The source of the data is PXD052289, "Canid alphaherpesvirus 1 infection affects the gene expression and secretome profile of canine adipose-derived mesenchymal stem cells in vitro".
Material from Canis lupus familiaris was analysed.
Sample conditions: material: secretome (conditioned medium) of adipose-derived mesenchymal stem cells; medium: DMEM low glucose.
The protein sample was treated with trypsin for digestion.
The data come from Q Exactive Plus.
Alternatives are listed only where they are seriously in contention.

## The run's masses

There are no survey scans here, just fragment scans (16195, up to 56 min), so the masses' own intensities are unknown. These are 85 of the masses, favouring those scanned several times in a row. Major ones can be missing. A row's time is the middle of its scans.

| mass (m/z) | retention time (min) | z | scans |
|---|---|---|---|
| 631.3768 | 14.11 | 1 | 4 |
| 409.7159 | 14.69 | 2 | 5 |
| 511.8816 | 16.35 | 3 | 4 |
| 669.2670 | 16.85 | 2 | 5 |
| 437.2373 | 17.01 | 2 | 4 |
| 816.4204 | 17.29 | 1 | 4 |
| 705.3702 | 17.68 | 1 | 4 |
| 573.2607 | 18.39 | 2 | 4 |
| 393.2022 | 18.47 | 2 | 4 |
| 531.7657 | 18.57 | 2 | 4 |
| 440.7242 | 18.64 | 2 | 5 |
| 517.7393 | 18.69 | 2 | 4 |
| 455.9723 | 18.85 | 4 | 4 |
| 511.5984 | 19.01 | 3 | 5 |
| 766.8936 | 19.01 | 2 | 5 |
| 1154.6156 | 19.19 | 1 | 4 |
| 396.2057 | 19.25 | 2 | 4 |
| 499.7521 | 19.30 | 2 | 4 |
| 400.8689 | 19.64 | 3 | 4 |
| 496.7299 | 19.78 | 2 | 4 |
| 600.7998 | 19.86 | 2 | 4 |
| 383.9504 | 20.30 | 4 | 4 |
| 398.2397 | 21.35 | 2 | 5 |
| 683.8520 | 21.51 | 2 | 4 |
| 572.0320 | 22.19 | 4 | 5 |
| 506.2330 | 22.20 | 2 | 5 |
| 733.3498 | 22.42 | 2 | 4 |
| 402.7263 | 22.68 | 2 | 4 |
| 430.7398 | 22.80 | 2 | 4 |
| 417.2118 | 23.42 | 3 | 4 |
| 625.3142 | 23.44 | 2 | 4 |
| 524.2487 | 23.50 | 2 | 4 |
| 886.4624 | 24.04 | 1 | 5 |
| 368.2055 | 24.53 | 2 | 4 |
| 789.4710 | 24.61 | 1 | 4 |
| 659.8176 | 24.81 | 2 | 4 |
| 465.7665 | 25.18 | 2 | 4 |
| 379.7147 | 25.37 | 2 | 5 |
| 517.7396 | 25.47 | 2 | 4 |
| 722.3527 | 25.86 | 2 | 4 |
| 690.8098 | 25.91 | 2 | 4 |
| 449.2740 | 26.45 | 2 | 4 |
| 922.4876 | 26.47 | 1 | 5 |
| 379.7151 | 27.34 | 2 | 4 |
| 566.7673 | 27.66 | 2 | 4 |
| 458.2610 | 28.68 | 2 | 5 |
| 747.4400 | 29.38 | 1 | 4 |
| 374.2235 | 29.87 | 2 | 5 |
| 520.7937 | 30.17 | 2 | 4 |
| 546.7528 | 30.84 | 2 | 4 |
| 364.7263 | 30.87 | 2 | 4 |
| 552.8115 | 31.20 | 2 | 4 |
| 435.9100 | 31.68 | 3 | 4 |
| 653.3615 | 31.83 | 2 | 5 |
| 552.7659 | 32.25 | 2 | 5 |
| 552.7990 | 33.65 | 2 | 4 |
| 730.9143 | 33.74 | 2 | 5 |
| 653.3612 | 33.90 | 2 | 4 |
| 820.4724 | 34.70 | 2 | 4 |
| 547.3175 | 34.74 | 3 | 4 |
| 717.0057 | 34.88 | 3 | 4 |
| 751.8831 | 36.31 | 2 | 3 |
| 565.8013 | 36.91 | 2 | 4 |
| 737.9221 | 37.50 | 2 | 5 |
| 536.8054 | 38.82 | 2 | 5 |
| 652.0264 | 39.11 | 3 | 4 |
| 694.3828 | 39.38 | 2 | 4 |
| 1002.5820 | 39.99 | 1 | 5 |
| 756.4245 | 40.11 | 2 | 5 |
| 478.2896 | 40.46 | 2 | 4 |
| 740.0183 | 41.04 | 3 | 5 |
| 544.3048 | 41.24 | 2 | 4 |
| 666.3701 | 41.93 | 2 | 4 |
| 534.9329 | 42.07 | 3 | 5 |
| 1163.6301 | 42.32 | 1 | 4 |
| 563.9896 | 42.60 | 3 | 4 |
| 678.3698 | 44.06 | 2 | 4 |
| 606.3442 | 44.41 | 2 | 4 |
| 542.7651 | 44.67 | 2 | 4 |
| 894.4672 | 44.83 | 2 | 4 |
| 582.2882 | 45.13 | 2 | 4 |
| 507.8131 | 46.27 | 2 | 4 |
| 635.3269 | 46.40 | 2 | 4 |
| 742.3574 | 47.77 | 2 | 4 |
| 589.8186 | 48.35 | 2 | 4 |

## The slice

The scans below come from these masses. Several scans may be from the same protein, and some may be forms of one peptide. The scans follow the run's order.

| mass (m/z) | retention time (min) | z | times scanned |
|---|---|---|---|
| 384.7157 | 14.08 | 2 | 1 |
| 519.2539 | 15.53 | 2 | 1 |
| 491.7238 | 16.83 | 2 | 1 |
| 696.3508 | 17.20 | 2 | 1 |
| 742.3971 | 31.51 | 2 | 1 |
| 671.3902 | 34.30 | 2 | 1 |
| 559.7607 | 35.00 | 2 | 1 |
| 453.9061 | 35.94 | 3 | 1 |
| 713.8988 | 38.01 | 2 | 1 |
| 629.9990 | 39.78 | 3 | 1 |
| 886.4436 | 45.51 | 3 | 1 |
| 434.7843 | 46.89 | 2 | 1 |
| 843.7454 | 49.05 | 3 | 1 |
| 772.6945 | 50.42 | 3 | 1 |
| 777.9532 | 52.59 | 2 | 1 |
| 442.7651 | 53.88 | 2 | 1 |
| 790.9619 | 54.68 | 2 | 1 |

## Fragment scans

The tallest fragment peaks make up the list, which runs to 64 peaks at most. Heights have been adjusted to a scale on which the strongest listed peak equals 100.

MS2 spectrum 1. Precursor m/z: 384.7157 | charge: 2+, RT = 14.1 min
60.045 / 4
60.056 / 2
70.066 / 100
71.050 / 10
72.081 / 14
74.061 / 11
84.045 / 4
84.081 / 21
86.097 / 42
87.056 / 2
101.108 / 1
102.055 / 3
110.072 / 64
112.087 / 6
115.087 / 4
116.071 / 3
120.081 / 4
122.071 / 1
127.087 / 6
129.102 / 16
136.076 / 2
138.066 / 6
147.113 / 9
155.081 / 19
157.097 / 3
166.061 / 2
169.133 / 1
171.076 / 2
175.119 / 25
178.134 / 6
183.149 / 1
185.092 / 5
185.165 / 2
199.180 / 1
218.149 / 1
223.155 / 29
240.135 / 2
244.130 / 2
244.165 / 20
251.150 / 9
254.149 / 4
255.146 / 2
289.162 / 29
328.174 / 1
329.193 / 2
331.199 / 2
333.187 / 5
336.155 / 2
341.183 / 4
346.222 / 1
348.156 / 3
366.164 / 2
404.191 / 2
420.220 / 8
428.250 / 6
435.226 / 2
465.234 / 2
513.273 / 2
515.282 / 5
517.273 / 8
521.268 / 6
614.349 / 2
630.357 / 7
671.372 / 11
Assignments:
| m/z | ion |
|---|---|
| 147.11 | y1 +K |
| 244.17 | y2 +P |
| 331.20 | y3 +S |
| 428.25 | y4 +P |
| 515.28 | y5 +S |
| 614.35 | y6 +V |
| 671.37 | y7 +G |
| 155.08 | b2 +PG |
| 254.15 | b3 +V |
| 341.18 | b4 +S |
| 129.10 | y1-H2O |
| 420.22 | b5-H2O |
| 127.09 | a2 |
| 244.13 | int. GVS |
| 60.05 | imm. S |
| 70.07 | imm. P |
| 72.08 | imm. V |
| 84.08 | imm. K-NH3 |
| 101.11 | imm. K |
Assignment: PGVSPSPK, probability 0.90

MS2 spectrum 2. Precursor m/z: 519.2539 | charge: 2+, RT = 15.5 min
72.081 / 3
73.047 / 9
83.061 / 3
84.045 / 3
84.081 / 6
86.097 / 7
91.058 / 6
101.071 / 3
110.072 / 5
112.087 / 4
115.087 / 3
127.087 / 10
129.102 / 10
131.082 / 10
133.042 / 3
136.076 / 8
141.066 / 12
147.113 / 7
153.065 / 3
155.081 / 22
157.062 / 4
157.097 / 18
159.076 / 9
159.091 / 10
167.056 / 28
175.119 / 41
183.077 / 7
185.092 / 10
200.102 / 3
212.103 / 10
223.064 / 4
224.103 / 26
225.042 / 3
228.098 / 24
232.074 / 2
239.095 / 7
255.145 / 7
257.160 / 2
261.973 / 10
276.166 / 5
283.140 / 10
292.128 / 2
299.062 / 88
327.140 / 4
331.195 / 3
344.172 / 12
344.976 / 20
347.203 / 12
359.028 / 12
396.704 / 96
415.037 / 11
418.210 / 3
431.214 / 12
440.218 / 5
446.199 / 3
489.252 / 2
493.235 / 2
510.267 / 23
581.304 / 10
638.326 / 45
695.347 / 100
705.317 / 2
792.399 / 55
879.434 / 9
Assignments:
| m/z | ion |
|---|---|
| 175.12 | y1 +R |
| 276.17 | y2 +T |
| 347.20 | y3 +A |
| 510.27 | y4 +Y |
| 581.30 | y5 +A |
| 638.33 | y6 +G |
| 695.35 | y7 +G |
| 792.40 | y8 +P |
| 396.70 | y8(2+) |
| 879.43 | y9 +S |
| 440.22 | y9(2+) |
| 159.08 | b2 +AS |
| 493.24 | y4-NH3 |
| 431.21 | y9-H2O(2+) |
| 141.07 | b2-H2O |
| 228.10 | b3-H2O |
| 131.08 | a2 |
| 127.09 | int. PG-CO |
| 155.08 | int. PG |
| 157.10 | int. SP-CO |
| 185.09 | int. SP |
| 212.10 | int. PGG |
| 283.14 | int. PGGA |
| 292.13 | int. GAY |
| 112.09 | imm. R-NH3 |
| 136.08 | imm. Y |
Assignment: ASSPGGAYATR, probability 0.99

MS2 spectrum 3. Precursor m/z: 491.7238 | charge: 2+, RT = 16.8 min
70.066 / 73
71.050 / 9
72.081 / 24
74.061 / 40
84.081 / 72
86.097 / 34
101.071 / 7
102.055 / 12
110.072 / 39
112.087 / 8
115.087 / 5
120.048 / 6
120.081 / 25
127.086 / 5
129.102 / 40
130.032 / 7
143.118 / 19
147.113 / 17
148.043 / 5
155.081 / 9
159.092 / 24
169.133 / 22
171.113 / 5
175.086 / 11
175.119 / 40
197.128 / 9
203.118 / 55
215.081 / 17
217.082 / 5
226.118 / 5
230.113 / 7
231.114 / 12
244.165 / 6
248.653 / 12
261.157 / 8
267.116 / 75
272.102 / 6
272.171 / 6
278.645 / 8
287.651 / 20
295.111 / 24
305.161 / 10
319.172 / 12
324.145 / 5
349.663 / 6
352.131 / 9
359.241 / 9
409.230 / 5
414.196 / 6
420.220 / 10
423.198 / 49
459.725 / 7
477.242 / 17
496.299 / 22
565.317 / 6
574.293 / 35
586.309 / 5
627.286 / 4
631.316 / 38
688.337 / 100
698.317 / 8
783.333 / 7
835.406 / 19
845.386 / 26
Assignments:
| m/z | ion |
|---|---|
| 175.12 | y1 +R |
| 319.17 | y3 +GS |
| 420.22 | y4 +T |
| 477.24 | y5 +G |
| 574.29 | y6 +P |
| 287.65 | y6(2+) |
| 631.32 | y7 +G |
| 688.34 | y8 +G |
| 835.41 | y9 +F |
| 295.11 | b2 +M(ox)F |
| 352.13 | b3 +G |
| 278.65 | y6-H2O(2+) |
| 231.11 | b2-CH4SO |
| 120.05 | a1 |
| 267.12 | a2 |
| 459.73 | p-CH4SO(2+) |
| 127.09 | int. GP-CO |
| 155.08 | int. GP |
| 70.07 | imm. P |
| 74.06 | imm. T |
| 112.09 | imm. R-NH3 |
| 120.08 | imm. F |
Assignment: M(ox)FGGPGTGSR, probability 0.99

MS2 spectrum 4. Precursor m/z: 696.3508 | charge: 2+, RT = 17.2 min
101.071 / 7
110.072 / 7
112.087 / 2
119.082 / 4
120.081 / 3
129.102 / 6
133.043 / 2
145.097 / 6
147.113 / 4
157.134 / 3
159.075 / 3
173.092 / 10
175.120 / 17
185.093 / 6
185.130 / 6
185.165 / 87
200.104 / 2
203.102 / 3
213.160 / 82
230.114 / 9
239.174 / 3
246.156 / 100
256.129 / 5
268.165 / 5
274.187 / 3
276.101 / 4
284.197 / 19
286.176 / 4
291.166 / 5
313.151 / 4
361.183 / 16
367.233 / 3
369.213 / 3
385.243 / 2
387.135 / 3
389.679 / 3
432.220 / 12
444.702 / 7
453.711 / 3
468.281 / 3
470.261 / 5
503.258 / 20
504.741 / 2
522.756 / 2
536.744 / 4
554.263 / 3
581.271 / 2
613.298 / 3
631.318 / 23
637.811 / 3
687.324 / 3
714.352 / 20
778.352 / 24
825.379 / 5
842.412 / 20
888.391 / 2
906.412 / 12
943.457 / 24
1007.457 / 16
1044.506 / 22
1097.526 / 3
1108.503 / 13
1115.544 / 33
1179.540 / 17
Assignments:
| m/z | ion |
|---|---|
| 175.12 | y1 +R |
| 246.16 | y2 +A |
| 361.18 | y3 +D |
| 432.22 | y4 +A |
| 503.26 | y5 +A |
| 631.32 | y6 +Q |
| 778.35 | y7 +M(ox) |
| 389.68 | y7(2+) |
| 906.41 | y8 +Q |
| 453.71 | y8(2+) |
| 1007.46 | y9 +T |
| 1108.50 | y10 +T |
| 1179.54 | y11 +A |
| 213.16 | b2 +VL |
| 284.20 | b3 +A |
| 385.24 | b4 +T |
| 714.35 | y7-CH4SO |
| 842.41 | y8-CH4SO |
| 888.39 | y8-H2O |
| 444.70 | y8-H2O(2+) |
| 1044.51 | y10-CH4SO |
| 1115.54 | y11-CH4SO |
| 581.27 | y11-H2O(2+) |
| 637.81 | y12-H2O(2+) |
| 367.23 | b4-H2O |
| 468.28 | b5-H2O |
| 943.46 | b9-NH3 |
| 185.17 | a2 |
| 145.10 | int. AT-CO |
| 157.13 | int. LA-CO |
| 173.09 | int. AT |
| 185.09 | int. TT-H2O |
| 185.13 | int. LA |
| 200.10 | int. QA |
| 203.10 | int. TT |
| 230.11 | int. TQ |
| 268.17 | int. LAT-H2O |
| 276.10 | int. QM(ox) |
| 286.18 | int. LAT |
| 101.07 | imm. Q |
| 112.09 | imm. R-NH3 |
Assignment: VLATTQM(ox)QAADAR, probability 0.99

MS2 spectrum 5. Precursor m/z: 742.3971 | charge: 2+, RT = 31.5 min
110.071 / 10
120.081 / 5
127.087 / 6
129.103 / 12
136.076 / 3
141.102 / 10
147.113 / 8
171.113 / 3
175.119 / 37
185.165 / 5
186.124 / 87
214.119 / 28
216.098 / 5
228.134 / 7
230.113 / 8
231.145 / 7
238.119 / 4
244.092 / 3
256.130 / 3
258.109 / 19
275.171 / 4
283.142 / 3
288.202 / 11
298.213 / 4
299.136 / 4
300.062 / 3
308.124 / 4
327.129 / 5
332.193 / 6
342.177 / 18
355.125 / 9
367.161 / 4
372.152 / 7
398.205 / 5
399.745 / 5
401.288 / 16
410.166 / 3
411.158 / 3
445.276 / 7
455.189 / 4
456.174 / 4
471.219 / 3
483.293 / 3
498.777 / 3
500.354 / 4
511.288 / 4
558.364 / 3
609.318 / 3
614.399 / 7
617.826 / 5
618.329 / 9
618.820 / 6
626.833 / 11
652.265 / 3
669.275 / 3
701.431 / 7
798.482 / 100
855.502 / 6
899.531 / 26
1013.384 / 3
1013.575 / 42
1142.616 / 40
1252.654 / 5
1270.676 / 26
Assignments:
| m/z | ion |
|---|---|
| 175.12 | y1 +R |
| 288.20 | y2 +I |
| 401.29 | y3 +L |
| 500.35 | y4 +V |
| 614.40 | y5 +N |
| 701.43 | y6 +S |
| 798.48 | y7 +P |
| 399.75 | y7(2+) |
| 899.53 | y8 +T |
| 1013.58 | y9 +N |
| 1142.62 | y10 +E |
| 1270.68 | y11 +Q |
| 214.12 | b2 +NV |
| 342.18 | b3 +Q |
| 471.22 | b4 +E |
| 498.78 | y9-NH3(2+) |
| 1252.65 | y11-H2O |
| 626.83 | y11-H2O(2+) |
| 186.12 | a2 |
| 216.10 | int. NT |
| 228.13 | int. VQ |
| 230.11 | int. QE-CO |
| 244.09 | int. EN |
| 258.11 | int. QE |
| 299.14 | int. PSN |
| 372.15 | int. QEN |
| 398.21 | int. PSNV |
| 511.29 | int. PSNVL |
Assignment: NVQENTPSNVLIR, probability 0.99

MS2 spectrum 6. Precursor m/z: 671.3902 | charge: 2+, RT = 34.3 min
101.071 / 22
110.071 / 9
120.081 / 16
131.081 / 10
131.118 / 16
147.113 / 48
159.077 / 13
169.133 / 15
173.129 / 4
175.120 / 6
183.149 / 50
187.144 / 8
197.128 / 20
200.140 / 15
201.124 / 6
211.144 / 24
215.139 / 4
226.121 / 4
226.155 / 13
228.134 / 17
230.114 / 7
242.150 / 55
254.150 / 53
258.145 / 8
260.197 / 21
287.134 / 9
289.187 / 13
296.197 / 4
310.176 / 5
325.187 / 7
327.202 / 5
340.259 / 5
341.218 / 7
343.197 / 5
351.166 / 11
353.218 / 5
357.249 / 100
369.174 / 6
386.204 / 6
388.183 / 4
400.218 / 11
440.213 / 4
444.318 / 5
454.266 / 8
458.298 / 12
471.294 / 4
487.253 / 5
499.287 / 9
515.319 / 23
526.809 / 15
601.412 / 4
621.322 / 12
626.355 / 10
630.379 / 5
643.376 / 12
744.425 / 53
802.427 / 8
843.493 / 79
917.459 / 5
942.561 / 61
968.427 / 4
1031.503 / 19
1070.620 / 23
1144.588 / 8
Assignments:
| m/z | ion |
|---|---|
| 147.11 | y1 +K |
| 260.20 | y2 +L |
| 357.25 | y3 +P |
| 458.30 | y4 +T |
| 515.32 | y5 +G |
| 643.38 | y6 +Q |
| 744.43 | y7 +T |
| 843.49 | y8 +V |
| 942.56 | y9 +V |
| 1070.62 | y10 +Q |
| 159.08 | b2 +GT |
| 400.22 | b4 +IQ |
| 499.29 | b5 +V |
| 626.36 | y6-NH3 |
| 526.81 | y10-H2O(2+) |
| 254.15 | b3-H2O |
| 131.08 | a2 |
| 471.29 | a5 |
| 173.13 | int. VT-CO |
| 183.15 | int. PL-CO |
| 187.14 | int. TI-CO |
| 197.13 | int. TI-H2O |
| 200.14 | int. QV-CO |
| 201.12 | int. VT |
| 211.14 | int. PL |
| 215.14 | int. TI |
| 228.13 | int. QV |
| 230.11 | int. TQ |
| 242.15 | int. IQ |
| 287.13 | int. TQG |
| 325.19 | int. TIQ-H2O |
| 327.20 | int. QVV |
| 341.22 | int. IQV |
| 343.20 | int. TIQ |
| 386.20 | int. VTQG |
| 388.18 | int. TQGT |
| 101.07 | imm. Q |
Assignment: GTIQVVTQGTPLK, probability 0.99

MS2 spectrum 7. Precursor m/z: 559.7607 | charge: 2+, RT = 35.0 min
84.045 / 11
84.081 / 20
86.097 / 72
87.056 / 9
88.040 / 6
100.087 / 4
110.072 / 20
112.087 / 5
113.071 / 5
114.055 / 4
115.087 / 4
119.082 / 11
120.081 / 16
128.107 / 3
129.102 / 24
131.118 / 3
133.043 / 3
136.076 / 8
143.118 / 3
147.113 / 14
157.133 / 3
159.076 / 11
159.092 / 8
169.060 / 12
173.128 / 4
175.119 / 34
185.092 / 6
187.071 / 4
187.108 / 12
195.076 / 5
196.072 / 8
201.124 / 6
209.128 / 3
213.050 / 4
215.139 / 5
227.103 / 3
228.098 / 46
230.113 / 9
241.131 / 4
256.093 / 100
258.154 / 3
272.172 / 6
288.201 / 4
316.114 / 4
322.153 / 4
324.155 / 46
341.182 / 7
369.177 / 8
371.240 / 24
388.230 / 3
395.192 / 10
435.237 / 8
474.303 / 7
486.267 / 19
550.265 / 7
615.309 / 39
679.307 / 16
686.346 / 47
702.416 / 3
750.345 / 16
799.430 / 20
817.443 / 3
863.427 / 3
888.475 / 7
Assignments:
| m/z | ion |
|---|---|
| 175.12 | y1 +R |
| 322.15 | y2 +M(ox) |
| 435.24 | y3 +I |
| 550.27 | y4 +D |
| 679.31 | y5 +E |
| 750.35 | y6 +A |
| 863.43 | y7 +L |
| 256.09 | b2 +(+26)-DN |
| 369.18 | b3 +L |
| 258.15 | y2-CH4SO |
| 371.24 | y3-CH4SO |
| 486.27 | y4-CH4SO |
| 615.31 | y5-CH4SO |
| 686.35 | y6-CH4SO |
| 799.43 | y7-CH4SO |
| 114.06 | a1 |
| 228.10 | a2 |
| 341.18 | a3 |
| 316.11 | int. AED |
| 84.05 | imm. E-H2O |
| 86.10 | imm. L/I |
| 87.06 | imm. N |
| 88.04 | imm. D |
| 112.09 | imm. R-NH3 |
Assignment: (+26)-DNLAEDIM(ox)R, probability 0.85; else another sequence or form, probability 0.15

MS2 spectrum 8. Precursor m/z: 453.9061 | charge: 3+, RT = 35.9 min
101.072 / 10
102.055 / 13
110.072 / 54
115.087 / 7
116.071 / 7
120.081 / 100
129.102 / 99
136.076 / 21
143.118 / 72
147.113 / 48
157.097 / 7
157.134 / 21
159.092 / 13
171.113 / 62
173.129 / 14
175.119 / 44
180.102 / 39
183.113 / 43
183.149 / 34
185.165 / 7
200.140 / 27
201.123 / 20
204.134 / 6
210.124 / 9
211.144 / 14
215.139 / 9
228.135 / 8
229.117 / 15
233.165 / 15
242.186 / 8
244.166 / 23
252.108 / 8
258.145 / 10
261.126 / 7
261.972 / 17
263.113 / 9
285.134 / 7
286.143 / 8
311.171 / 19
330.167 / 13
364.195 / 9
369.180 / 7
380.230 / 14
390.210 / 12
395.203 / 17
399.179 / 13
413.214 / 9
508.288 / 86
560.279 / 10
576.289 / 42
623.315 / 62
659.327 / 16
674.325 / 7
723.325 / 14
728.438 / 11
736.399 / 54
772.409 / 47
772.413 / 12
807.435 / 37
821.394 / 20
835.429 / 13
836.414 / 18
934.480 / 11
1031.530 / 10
Assignments:
| m/z | ion |
|---|---|
| 147.11 | y1 +K |
| 560.28 | y4 +HFE |
| 674.33 | y5 +N |
| 821.39 | y6 +F |
| 934.48 | y7 +L |
| 1031.53 | y8 +P |
| 228.14 | b2 +QV |
| 129.10 | y1-H2O |
| 258.15 | y2-H2O |
| 210.12 | b2-H2O |
| 311.17 | b3-H2O |
| 101.07 | a1 |
| 200.14 | a2 |
| 399.18 | int. FNH |
| 102.06 | imm. E |
| 110.07 | imm. H |
| 120.08 | imm. F |
Assignment: QVTPLFNHFEK, probability 0.98
Likely co-fragmented peptide: VAIDLGYR/2 at m/z 453.76, with b2 171.11, y1 175.12, y3 395.20, y4 508.29, y5 623.32, y6 736.40, y7 807.44

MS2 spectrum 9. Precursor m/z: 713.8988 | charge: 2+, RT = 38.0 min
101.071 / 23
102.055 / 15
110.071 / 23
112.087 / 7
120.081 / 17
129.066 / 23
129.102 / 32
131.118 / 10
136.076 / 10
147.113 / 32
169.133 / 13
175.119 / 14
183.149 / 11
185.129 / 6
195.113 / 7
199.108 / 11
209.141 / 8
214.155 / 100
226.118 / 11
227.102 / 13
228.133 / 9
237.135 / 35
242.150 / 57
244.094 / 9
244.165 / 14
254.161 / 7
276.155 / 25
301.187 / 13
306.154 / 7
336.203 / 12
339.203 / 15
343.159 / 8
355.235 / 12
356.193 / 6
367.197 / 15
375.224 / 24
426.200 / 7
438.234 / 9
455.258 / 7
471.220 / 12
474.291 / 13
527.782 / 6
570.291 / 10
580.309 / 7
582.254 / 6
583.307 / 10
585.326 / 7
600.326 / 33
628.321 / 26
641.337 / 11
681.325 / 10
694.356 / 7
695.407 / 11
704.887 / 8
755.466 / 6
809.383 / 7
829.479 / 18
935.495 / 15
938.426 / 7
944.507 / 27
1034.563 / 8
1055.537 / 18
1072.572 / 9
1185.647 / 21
Assignments:
| m/z | ion |
|---|---|
| 147.11 | y1 +K |
| 276.16 | y2 +E |
| 375.22 | y3 +V |
| 474.29 | y4 +V |
| 829.48 | y8 |
| 944.51 | y9 +D |
| 1072.57 | y10 +Q |
| 1185.65 | y11 +L |
| 242.15 | b2 +QI |
| 355.24 | b3 +L |
| 129.10 | y1-H2O |
| 585.33 | y5-NH3 |
| 1055.54 | y10-NH3 |
| 527.78 | y10-H2O(2+) |
| 580.31 | b5-H2O |
| 694.36 | b7-H2O |
| 935.50 | b9-H2O |
| 1034.56 | b10-H2O |
| 101.07 | a1 |
| 214.16 | a2 |
| 704.89 | p-H2O(2+) |
| 228.13 | int. QV |
| 244.09 | int. QD |
| 343.16 | int. DGGL |
| 356.19 | int. GGLQ |
| 102.06 | imm. E |
Assignment: QILQDGGLQVVEK, probability 0.99

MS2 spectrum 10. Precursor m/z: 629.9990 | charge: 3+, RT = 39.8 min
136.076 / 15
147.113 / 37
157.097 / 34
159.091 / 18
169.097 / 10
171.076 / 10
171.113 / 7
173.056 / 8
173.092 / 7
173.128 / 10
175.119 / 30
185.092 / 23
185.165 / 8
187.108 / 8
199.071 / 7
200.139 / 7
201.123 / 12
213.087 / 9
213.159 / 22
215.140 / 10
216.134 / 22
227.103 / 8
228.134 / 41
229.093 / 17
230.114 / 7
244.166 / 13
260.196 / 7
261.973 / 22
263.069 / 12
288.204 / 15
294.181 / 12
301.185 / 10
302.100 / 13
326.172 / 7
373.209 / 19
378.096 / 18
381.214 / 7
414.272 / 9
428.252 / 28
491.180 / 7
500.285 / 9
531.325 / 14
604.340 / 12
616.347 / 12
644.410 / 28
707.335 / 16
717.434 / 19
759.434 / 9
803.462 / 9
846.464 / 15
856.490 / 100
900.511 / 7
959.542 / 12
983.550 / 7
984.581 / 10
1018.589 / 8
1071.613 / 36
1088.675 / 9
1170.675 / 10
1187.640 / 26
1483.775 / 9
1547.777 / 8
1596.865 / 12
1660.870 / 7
Assignments:
| m/z | ion |
|---|---|
| 175.12 | y1 +R |
| 288.20 | y2 +L |
| 531.33 | y5 +TAA |
| 644.41 | y6 +L |
| 759.43 | y7 +D |
| 856.49 | y8 +P |
| 984.58 | y9 +K |
| 1071.61 | y10 +S |
| 1170.68 | y11 +V |
| 1547.78 | y14 +DM(ox)D |
| 1660.87 | y15 +I |
| 228.13 | b2 +VQ |
| 1483.78 | y14-CH4SO |
| 1596.87 | y15-CH4SO |
| 200.14 | a2 |
| 326.17 | int. PDL |
| 378.10 | int. DM(ox)D |
| 491.18 | int. IDM(ox)D |
Assignment: VQIDM(ox)DVSKPDLTAALR, probability 0.99

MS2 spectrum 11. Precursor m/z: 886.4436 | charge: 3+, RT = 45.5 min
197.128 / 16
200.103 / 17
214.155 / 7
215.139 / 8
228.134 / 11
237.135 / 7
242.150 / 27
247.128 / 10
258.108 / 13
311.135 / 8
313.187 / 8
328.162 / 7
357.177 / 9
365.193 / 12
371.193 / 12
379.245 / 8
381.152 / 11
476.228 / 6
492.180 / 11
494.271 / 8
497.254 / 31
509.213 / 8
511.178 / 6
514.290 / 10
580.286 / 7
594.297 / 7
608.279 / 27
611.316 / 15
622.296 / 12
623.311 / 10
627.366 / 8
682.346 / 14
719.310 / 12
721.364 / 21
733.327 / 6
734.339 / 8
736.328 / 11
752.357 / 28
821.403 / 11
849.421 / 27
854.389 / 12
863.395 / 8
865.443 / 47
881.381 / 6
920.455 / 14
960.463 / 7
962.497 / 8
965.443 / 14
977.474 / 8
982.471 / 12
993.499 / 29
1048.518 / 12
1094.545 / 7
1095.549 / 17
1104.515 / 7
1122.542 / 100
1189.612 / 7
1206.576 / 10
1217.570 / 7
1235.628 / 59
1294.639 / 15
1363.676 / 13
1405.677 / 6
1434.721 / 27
Assignments:
| m/z | ion |
|---|---|
| 247.13 | y2 +ID |
| 611.32 | y5 +HVQ |
| 1095.55 | y9 |
| 1294.64 | y11 +AQ |
| 379.25 | b3 +KLH |
| 494.27 | b4 +D |
| 623.31 | b5 +E |
| 752.36 | b6 +E |
| 865.44 | b7 +I |
| 993.50 | b8 +Q |
| 497.25 | b8(2+) |
| 1122.54 | b9 +E |
| 1235.63 | b10 +L |
| 1363.68 | b11 +Q |
| 682.35 | b11(2+) |
| 1434.72 | b12 +A |
| 357.18 | y3-H2O |
| 721.36 | y6-H2O |
| 1206.58 | y10-NH3 |
| 1405.68 | y12-NH3 |
| 734.34 | b6-H2O |
| 1094.55 | a9 |
| 200.10 | int. QA |
| 214.16 | int. IQ-CO |
| 228.13 | int. VQ |
| 237.14 | int. HV |
| 242.15 | int. IQ |
| 258.11 | int. QE |
| 313.19 | int. LQA |
| 328.16 | int. QAQ |
| 365.19 | int. QHV |
| 371.19 | int. EIQ |
| 381.15 | int. DQH |
| 509.21 | int. QDQH |
| 511.18 | int. HDEE |
Assignment: KLHDEEIQELQAQIQDQHVQID, probability 0.99

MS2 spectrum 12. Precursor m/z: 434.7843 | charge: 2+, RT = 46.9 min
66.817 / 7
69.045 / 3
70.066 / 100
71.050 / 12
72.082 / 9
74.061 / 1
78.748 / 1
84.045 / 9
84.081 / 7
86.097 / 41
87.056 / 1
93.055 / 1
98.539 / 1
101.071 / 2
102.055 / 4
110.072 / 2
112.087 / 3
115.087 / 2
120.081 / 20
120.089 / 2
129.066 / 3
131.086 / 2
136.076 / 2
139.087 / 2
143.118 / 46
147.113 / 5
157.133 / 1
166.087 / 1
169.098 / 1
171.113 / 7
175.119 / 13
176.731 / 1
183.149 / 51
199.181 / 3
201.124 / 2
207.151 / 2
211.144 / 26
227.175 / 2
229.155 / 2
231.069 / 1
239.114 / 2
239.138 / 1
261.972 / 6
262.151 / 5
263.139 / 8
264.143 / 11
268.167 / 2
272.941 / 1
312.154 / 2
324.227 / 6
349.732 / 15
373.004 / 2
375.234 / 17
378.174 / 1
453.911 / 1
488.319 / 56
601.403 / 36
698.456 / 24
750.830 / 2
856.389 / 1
Assignments:
| m/z | ion |
|---|---|
| 175.12 | y1 +R |
| 262.15 | y2 +S |
| 375.23 | y3 +L |
| 488.32 | y4 +L |
| 601.40 | y5 +L |
| 698.46 | y6 +P |
| 349.73 | y6(2+) |
| 171.11 | b2 +GL |
| 268.17 | b3 +P |
| 143.12 | a2 |
| 183.15 | int. LP-CO |
| 199.18 | int. LL-CO |
| 201.12 | int. LS |
| 211.14 | int. LP |
| 227.18 | int. LL |
| 324.23 | int. LPL |
| 70.07 | imm. P |
| 86.10 | imm. L/I |
| 112.09 | imm. R-NH3 |
Assignment: GLPLLLSR, probability 0.99

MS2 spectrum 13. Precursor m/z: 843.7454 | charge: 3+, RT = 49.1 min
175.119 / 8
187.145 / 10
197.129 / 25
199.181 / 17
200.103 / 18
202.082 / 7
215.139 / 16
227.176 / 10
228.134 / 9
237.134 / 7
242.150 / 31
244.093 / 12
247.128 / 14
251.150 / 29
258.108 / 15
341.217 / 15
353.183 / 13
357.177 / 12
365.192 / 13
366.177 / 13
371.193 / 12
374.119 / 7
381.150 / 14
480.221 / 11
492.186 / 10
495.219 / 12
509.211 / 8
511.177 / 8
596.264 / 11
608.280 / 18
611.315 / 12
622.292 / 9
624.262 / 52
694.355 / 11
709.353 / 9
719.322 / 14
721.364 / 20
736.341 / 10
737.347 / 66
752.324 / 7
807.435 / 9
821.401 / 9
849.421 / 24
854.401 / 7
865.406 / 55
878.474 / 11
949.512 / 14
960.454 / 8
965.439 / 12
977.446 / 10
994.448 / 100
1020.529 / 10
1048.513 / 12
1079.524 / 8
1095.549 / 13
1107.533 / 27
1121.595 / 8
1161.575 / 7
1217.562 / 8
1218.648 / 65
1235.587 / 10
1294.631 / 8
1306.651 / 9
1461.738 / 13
Compared with scan 11, the neutral mass is about 128.09 Da lighter. Recurring here: that scan's y2, y5, y9 and y11. Moved by the same mass: scan 11's b3 to 251.15 (b2 here), b4 to 366.18 (b3 here), b5 to 495.22 (b4 here), b6 to 624.26 (b5 here), b7 to 737.35 (b6 here).
Assignments:
| m/z | ion |
|---|---|
| 247.13 | y2 +ID |
| 611.32 | y5 +HVQ |
| 854.40 | y7 +DQ |
| 1095.55 | y9 +IQ |
| 1294.63 | y11 +AQ |
| 251.15 | b2 +LH |
| 366.18 | b3 +D |
| 495.22 | b4 +E |
| 624.26 | b5 +E |
| 737.35 | b6 +I |
| 865.41 | b7 +Q |
| 994.45 | b8 +E |
| 1107.53 | b9 +L |
| 1235.59 | b10 +Q |
| 357.18 | y3-H2O |
| 721.36 | y6-H2O |
| 965.44 | y8-NH3 |
| 596.26 | a5 |
| 709.35 | a6 |
| 200.10 | int. QA |
| 228.13 | int. VQ |
| 237.13 | int. HV |
| 242.15 | int. IQ |
| 244.09 | int. QD |
| 258.11 | int. QE |
| 341.22 | int. VQI |
| 353.18 | int. EIQ-H2O |
| 365.19 | int. QHV |
| 371.19 | int. EIQ |
| 374.12 | int. DEE |
| 381.15 | int. DQH |
| 480.22 | int. DQHV |
| 509.21 | int. QDQH |
| 511.18 | int. HDEE |
Assignment: LHDEEIQELQAQIQDQHVQID, probability 0.99

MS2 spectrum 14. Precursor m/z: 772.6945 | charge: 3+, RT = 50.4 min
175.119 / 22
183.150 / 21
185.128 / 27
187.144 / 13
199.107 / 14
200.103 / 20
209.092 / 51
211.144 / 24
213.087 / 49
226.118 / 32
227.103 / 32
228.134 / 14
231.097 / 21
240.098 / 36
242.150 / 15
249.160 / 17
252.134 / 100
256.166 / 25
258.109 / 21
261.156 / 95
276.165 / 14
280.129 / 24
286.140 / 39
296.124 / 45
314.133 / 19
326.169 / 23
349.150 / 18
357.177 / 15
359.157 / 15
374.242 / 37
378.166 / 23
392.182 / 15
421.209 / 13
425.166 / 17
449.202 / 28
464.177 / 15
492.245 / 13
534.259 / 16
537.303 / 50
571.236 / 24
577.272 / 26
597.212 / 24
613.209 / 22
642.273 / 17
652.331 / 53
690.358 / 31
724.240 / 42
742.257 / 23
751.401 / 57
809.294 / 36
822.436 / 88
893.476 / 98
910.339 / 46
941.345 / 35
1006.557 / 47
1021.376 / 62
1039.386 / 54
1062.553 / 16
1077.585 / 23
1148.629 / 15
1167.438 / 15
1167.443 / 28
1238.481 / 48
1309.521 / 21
Assignments: no assignments
Assignment: unknown

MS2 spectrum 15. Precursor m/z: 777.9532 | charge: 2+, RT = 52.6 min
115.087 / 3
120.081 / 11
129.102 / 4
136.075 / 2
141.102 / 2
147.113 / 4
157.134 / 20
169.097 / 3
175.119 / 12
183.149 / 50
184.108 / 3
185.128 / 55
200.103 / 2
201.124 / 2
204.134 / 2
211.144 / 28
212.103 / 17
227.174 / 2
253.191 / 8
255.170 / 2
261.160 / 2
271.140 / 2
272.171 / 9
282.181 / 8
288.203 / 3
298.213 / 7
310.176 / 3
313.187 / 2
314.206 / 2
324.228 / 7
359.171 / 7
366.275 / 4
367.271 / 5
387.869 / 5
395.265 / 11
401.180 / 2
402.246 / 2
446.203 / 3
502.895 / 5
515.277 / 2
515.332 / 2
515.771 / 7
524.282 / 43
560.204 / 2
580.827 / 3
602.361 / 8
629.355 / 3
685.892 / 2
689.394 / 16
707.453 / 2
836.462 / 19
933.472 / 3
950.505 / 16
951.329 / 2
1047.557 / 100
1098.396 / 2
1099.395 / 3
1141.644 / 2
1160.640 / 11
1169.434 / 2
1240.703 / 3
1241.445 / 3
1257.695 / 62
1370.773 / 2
Assignments:
| m/z | ion |
|---|---|
| 175.12 | y1 +R |
| 288.20 | y2 +L |
| 402.25 | y3 +N |
| 515.33 | y4 +L |
| 602.36 | y5 +S |
| 689.39 | y6 +S |
| 836.46 | y7 +F |
| 950.51 | y8 +N |
| 1047.56 | y9 +P |
| 524.28 | y9(2+) |
| 1160.64 | y10 +L |
| 580.83 | y10(2+) |
| 1257.70 | y11 +P |
| 629.36 | y11(2+) |
| 1370.77 | y12 +L |
| 685.89 | y12(2+) |
| 185.13 | b2 +IA |
| 298.21 | b3 +L |
| 395.27 | b4 +P |
| 933.47 | y8-NH3 |
| 515.28 | y9-H2O(2+) |
| 515.77 | y9-NH3(2+) |
| 157.13 | a2 |
| 367.27 | a4 |
| 183.15 | int. LP-CO |
| 184.11 | int. PN-CO |
| 201.12 | int. SL |
| 211.14 | int. LP |
| 212.10 | int. PN |
| 282.18 | int. ALP |
| 324.23 | int. LPL |
| 359.17 | int. PNF |
| 446.20 | int. PNFS |
| 120.08 | imm. F |
Assignment: IALPLPNFSSLNLR, probability 0.99

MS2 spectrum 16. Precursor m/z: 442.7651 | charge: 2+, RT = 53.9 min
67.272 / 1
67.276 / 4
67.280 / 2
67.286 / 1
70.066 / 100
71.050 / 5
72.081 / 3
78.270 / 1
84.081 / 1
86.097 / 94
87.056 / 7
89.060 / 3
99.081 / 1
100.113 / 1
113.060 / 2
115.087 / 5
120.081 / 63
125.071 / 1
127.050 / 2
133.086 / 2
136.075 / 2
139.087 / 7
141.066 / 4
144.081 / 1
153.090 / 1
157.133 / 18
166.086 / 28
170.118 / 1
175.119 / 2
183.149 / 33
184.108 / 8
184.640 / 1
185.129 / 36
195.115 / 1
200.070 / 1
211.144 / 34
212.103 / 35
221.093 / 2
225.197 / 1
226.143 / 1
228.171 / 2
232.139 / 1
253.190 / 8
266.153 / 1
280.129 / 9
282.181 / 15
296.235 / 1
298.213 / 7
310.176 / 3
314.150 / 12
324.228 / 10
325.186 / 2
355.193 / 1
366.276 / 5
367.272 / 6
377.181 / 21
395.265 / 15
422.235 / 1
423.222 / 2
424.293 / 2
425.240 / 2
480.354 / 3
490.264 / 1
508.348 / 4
Relative to scan 15, this peptide measures about 670.38 Da lighter. Recurring here: that scan's b2, b3 and b4. Shifted by that mass: scan 15's y7 to 166.09 (y1 here), y8 to 280.13 (y2 here), y9 to 377.18 (y3 here), y10 to 490.26 (y4 here).
Assignments:
| m/z | ion |
|---|---|
| 166.09 | y1 +F |
| 280.13 | y2 +N |
| 377.18 | y3 +P |
| 490.26 | y4 +L |
| 185.13 | b2 +IA |
| 298.21 | b3 +L |
| 395.27 | b4 +P |
| 508.35 | b5 +L |
| 157.13 | a2 |
| 367.27 | a4 |
| 480.35 | a5 |
| 183.15 | int. LP-CO |
| 184.11 | int. PN-CO |
| 211.14 | int. LP |
| 212.10 | int. PN |
| 282.18 | int. ALP |
| 324.23 | int. LPL |
| 325.19 | int. LPN |
| 70.07 | imm. P |
| 86.10 | imm. L/I |
| 87.06 | imm. N |
| 120.08 | imm. F |
Assignment: IALPLPNF, probability 0.98

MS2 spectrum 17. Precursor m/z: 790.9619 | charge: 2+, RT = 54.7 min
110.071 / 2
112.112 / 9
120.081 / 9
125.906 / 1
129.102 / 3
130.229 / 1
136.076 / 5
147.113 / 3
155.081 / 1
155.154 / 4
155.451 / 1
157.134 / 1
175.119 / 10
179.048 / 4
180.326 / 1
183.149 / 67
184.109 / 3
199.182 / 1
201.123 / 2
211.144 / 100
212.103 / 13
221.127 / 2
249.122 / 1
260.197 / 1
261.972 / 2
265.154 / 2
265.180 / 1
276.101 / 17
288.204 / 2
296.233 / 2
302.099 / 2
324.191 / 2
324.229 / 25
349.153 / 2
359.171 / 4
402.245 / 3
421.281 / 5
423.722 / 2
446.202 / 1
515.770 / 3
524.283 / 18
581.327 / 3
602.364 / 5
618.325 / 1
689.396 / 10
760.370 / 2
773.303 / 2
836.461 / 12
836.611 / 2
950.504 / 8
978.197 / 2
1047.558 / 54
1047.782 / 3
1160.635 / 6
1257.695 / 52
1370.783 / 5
Against scan 15, this peptide measures about 26.02 Da heavier. Shared peaks include that scan's y6, y7, y8, y9, y9(2+), y10, y11 and y12. Shifted by that mass: scan 15's b2 to 211.14, b3 to 324.23, b4 to 421.28.
Assignments:
| m/z | ion |
|---|---|
| 175.12 | y1 +R |
| 288.20 | y2 +L |
| 402.25 | y3 +N |
| 602.36 | y5 +SL |
| 689.40 | y6 +S |
| 836.46 | y7 +F |
| 950.50 | y8 +N |
| 1047.56 | y9 +P |
| 524.28 | y9(2+) |
| 1160.64 | y10 +L |
| 1257.70 | y11 +P |
| 1370.78 | y12 +L |
| 211.14 | b2 +(+26)-IA |
| 324.23 | b3 +L |
| 421.28 | b4 +P |
| 515.77 | y9-NH3(2+) |
| 112.11 | a1 |
| 183.15 | a2 |
| 296.23 | a3 |
| 184.11 | int. PN-CO |
| 201.12 | int. SL |
| 212.10 | int. PN |
| 349.15 | int. NFS |
| 359.17 | int. PNF |
| 446.20 | int. PNFS |
| 120.08 | imm. F |
Assignment: (+26)-IALPLPNFSSLNLR, probability 0.85; else another sequence or form, probability 0.15

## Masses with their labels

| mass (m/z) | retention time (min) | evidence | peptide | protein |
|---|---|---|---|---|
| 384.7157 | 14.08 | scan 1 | PGVSPSPK | - |
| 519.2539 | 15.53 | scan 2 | ASSPGGAYATR | VIM |
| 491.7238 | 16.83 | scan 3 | M(ox)FGGPGTGSR | VIM |
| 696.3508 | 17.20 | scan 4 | VLATTQM(ox)QAADAR | ANPEP |
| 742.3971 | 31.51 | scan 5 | NVQENTPSNVLIR | ANPEP |
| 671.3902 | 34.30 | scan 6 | GTIQVVTQGTPLK | D-3-phosphoglycerate dehydrogenase (A0A8I3MV74) |
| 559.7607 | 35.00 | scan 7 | (+26)-DNLAEDIM(ox)R | VIM |
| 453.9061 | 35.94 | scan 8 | QVTPLFNHFEK | ANPEP |
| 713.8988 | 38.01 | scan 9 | QILQDGGLQVVEK | D-3-phosphoglycerate dehydrogenase (A0A8I3MV74) |
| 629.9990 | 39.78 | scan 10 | VQIDM(ox)DVSKPDLTAALR | VIM |
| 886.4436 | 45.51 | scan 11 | KLHDEEIQELQAQIQDQHVQID | VIM |
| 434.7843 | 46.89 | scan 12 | GLPLLLSR | D-3-phosphoglycerate dehydrogenase (A0A8I3MV74) |
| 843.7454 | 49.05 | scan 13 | LHDEEIQELQAQIQDQHVQID | VIM |
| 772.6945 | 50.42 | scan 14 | unknown | - |
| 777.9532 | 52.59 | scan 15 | IALPLPNFSSLNLR | VIM |
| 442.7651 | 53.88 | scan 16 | IALPLPNF | VIM |
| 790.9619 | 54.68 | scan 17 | (+26)-IALPLPNFSSLNLR | VIM |

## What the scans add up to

- Scans 2, 3, 7, 10, 11, 13, 15, 16 and 17: 8 peptides of Vimentin (VIM, A0A8C0N8E3). These scans cover residues 14-23, 54-64, 176-184, 236-270 and 411-424 of its 466 residues.
- Scans 4, 5 and 8: 3 peptides of Aminopeptidase N (ANPEP, P79143). These scans cover residues 212-224, 295-307 and 733-743 of its 975 residues.
- Scans 6, 9 and 12: 3 peptides of D-3-phosphoglycerate dehydrogenase (LOC119863969, A0A8I3MV74). These scans cover residues 21-33, 352-364 and 462-469 of its 584 residues.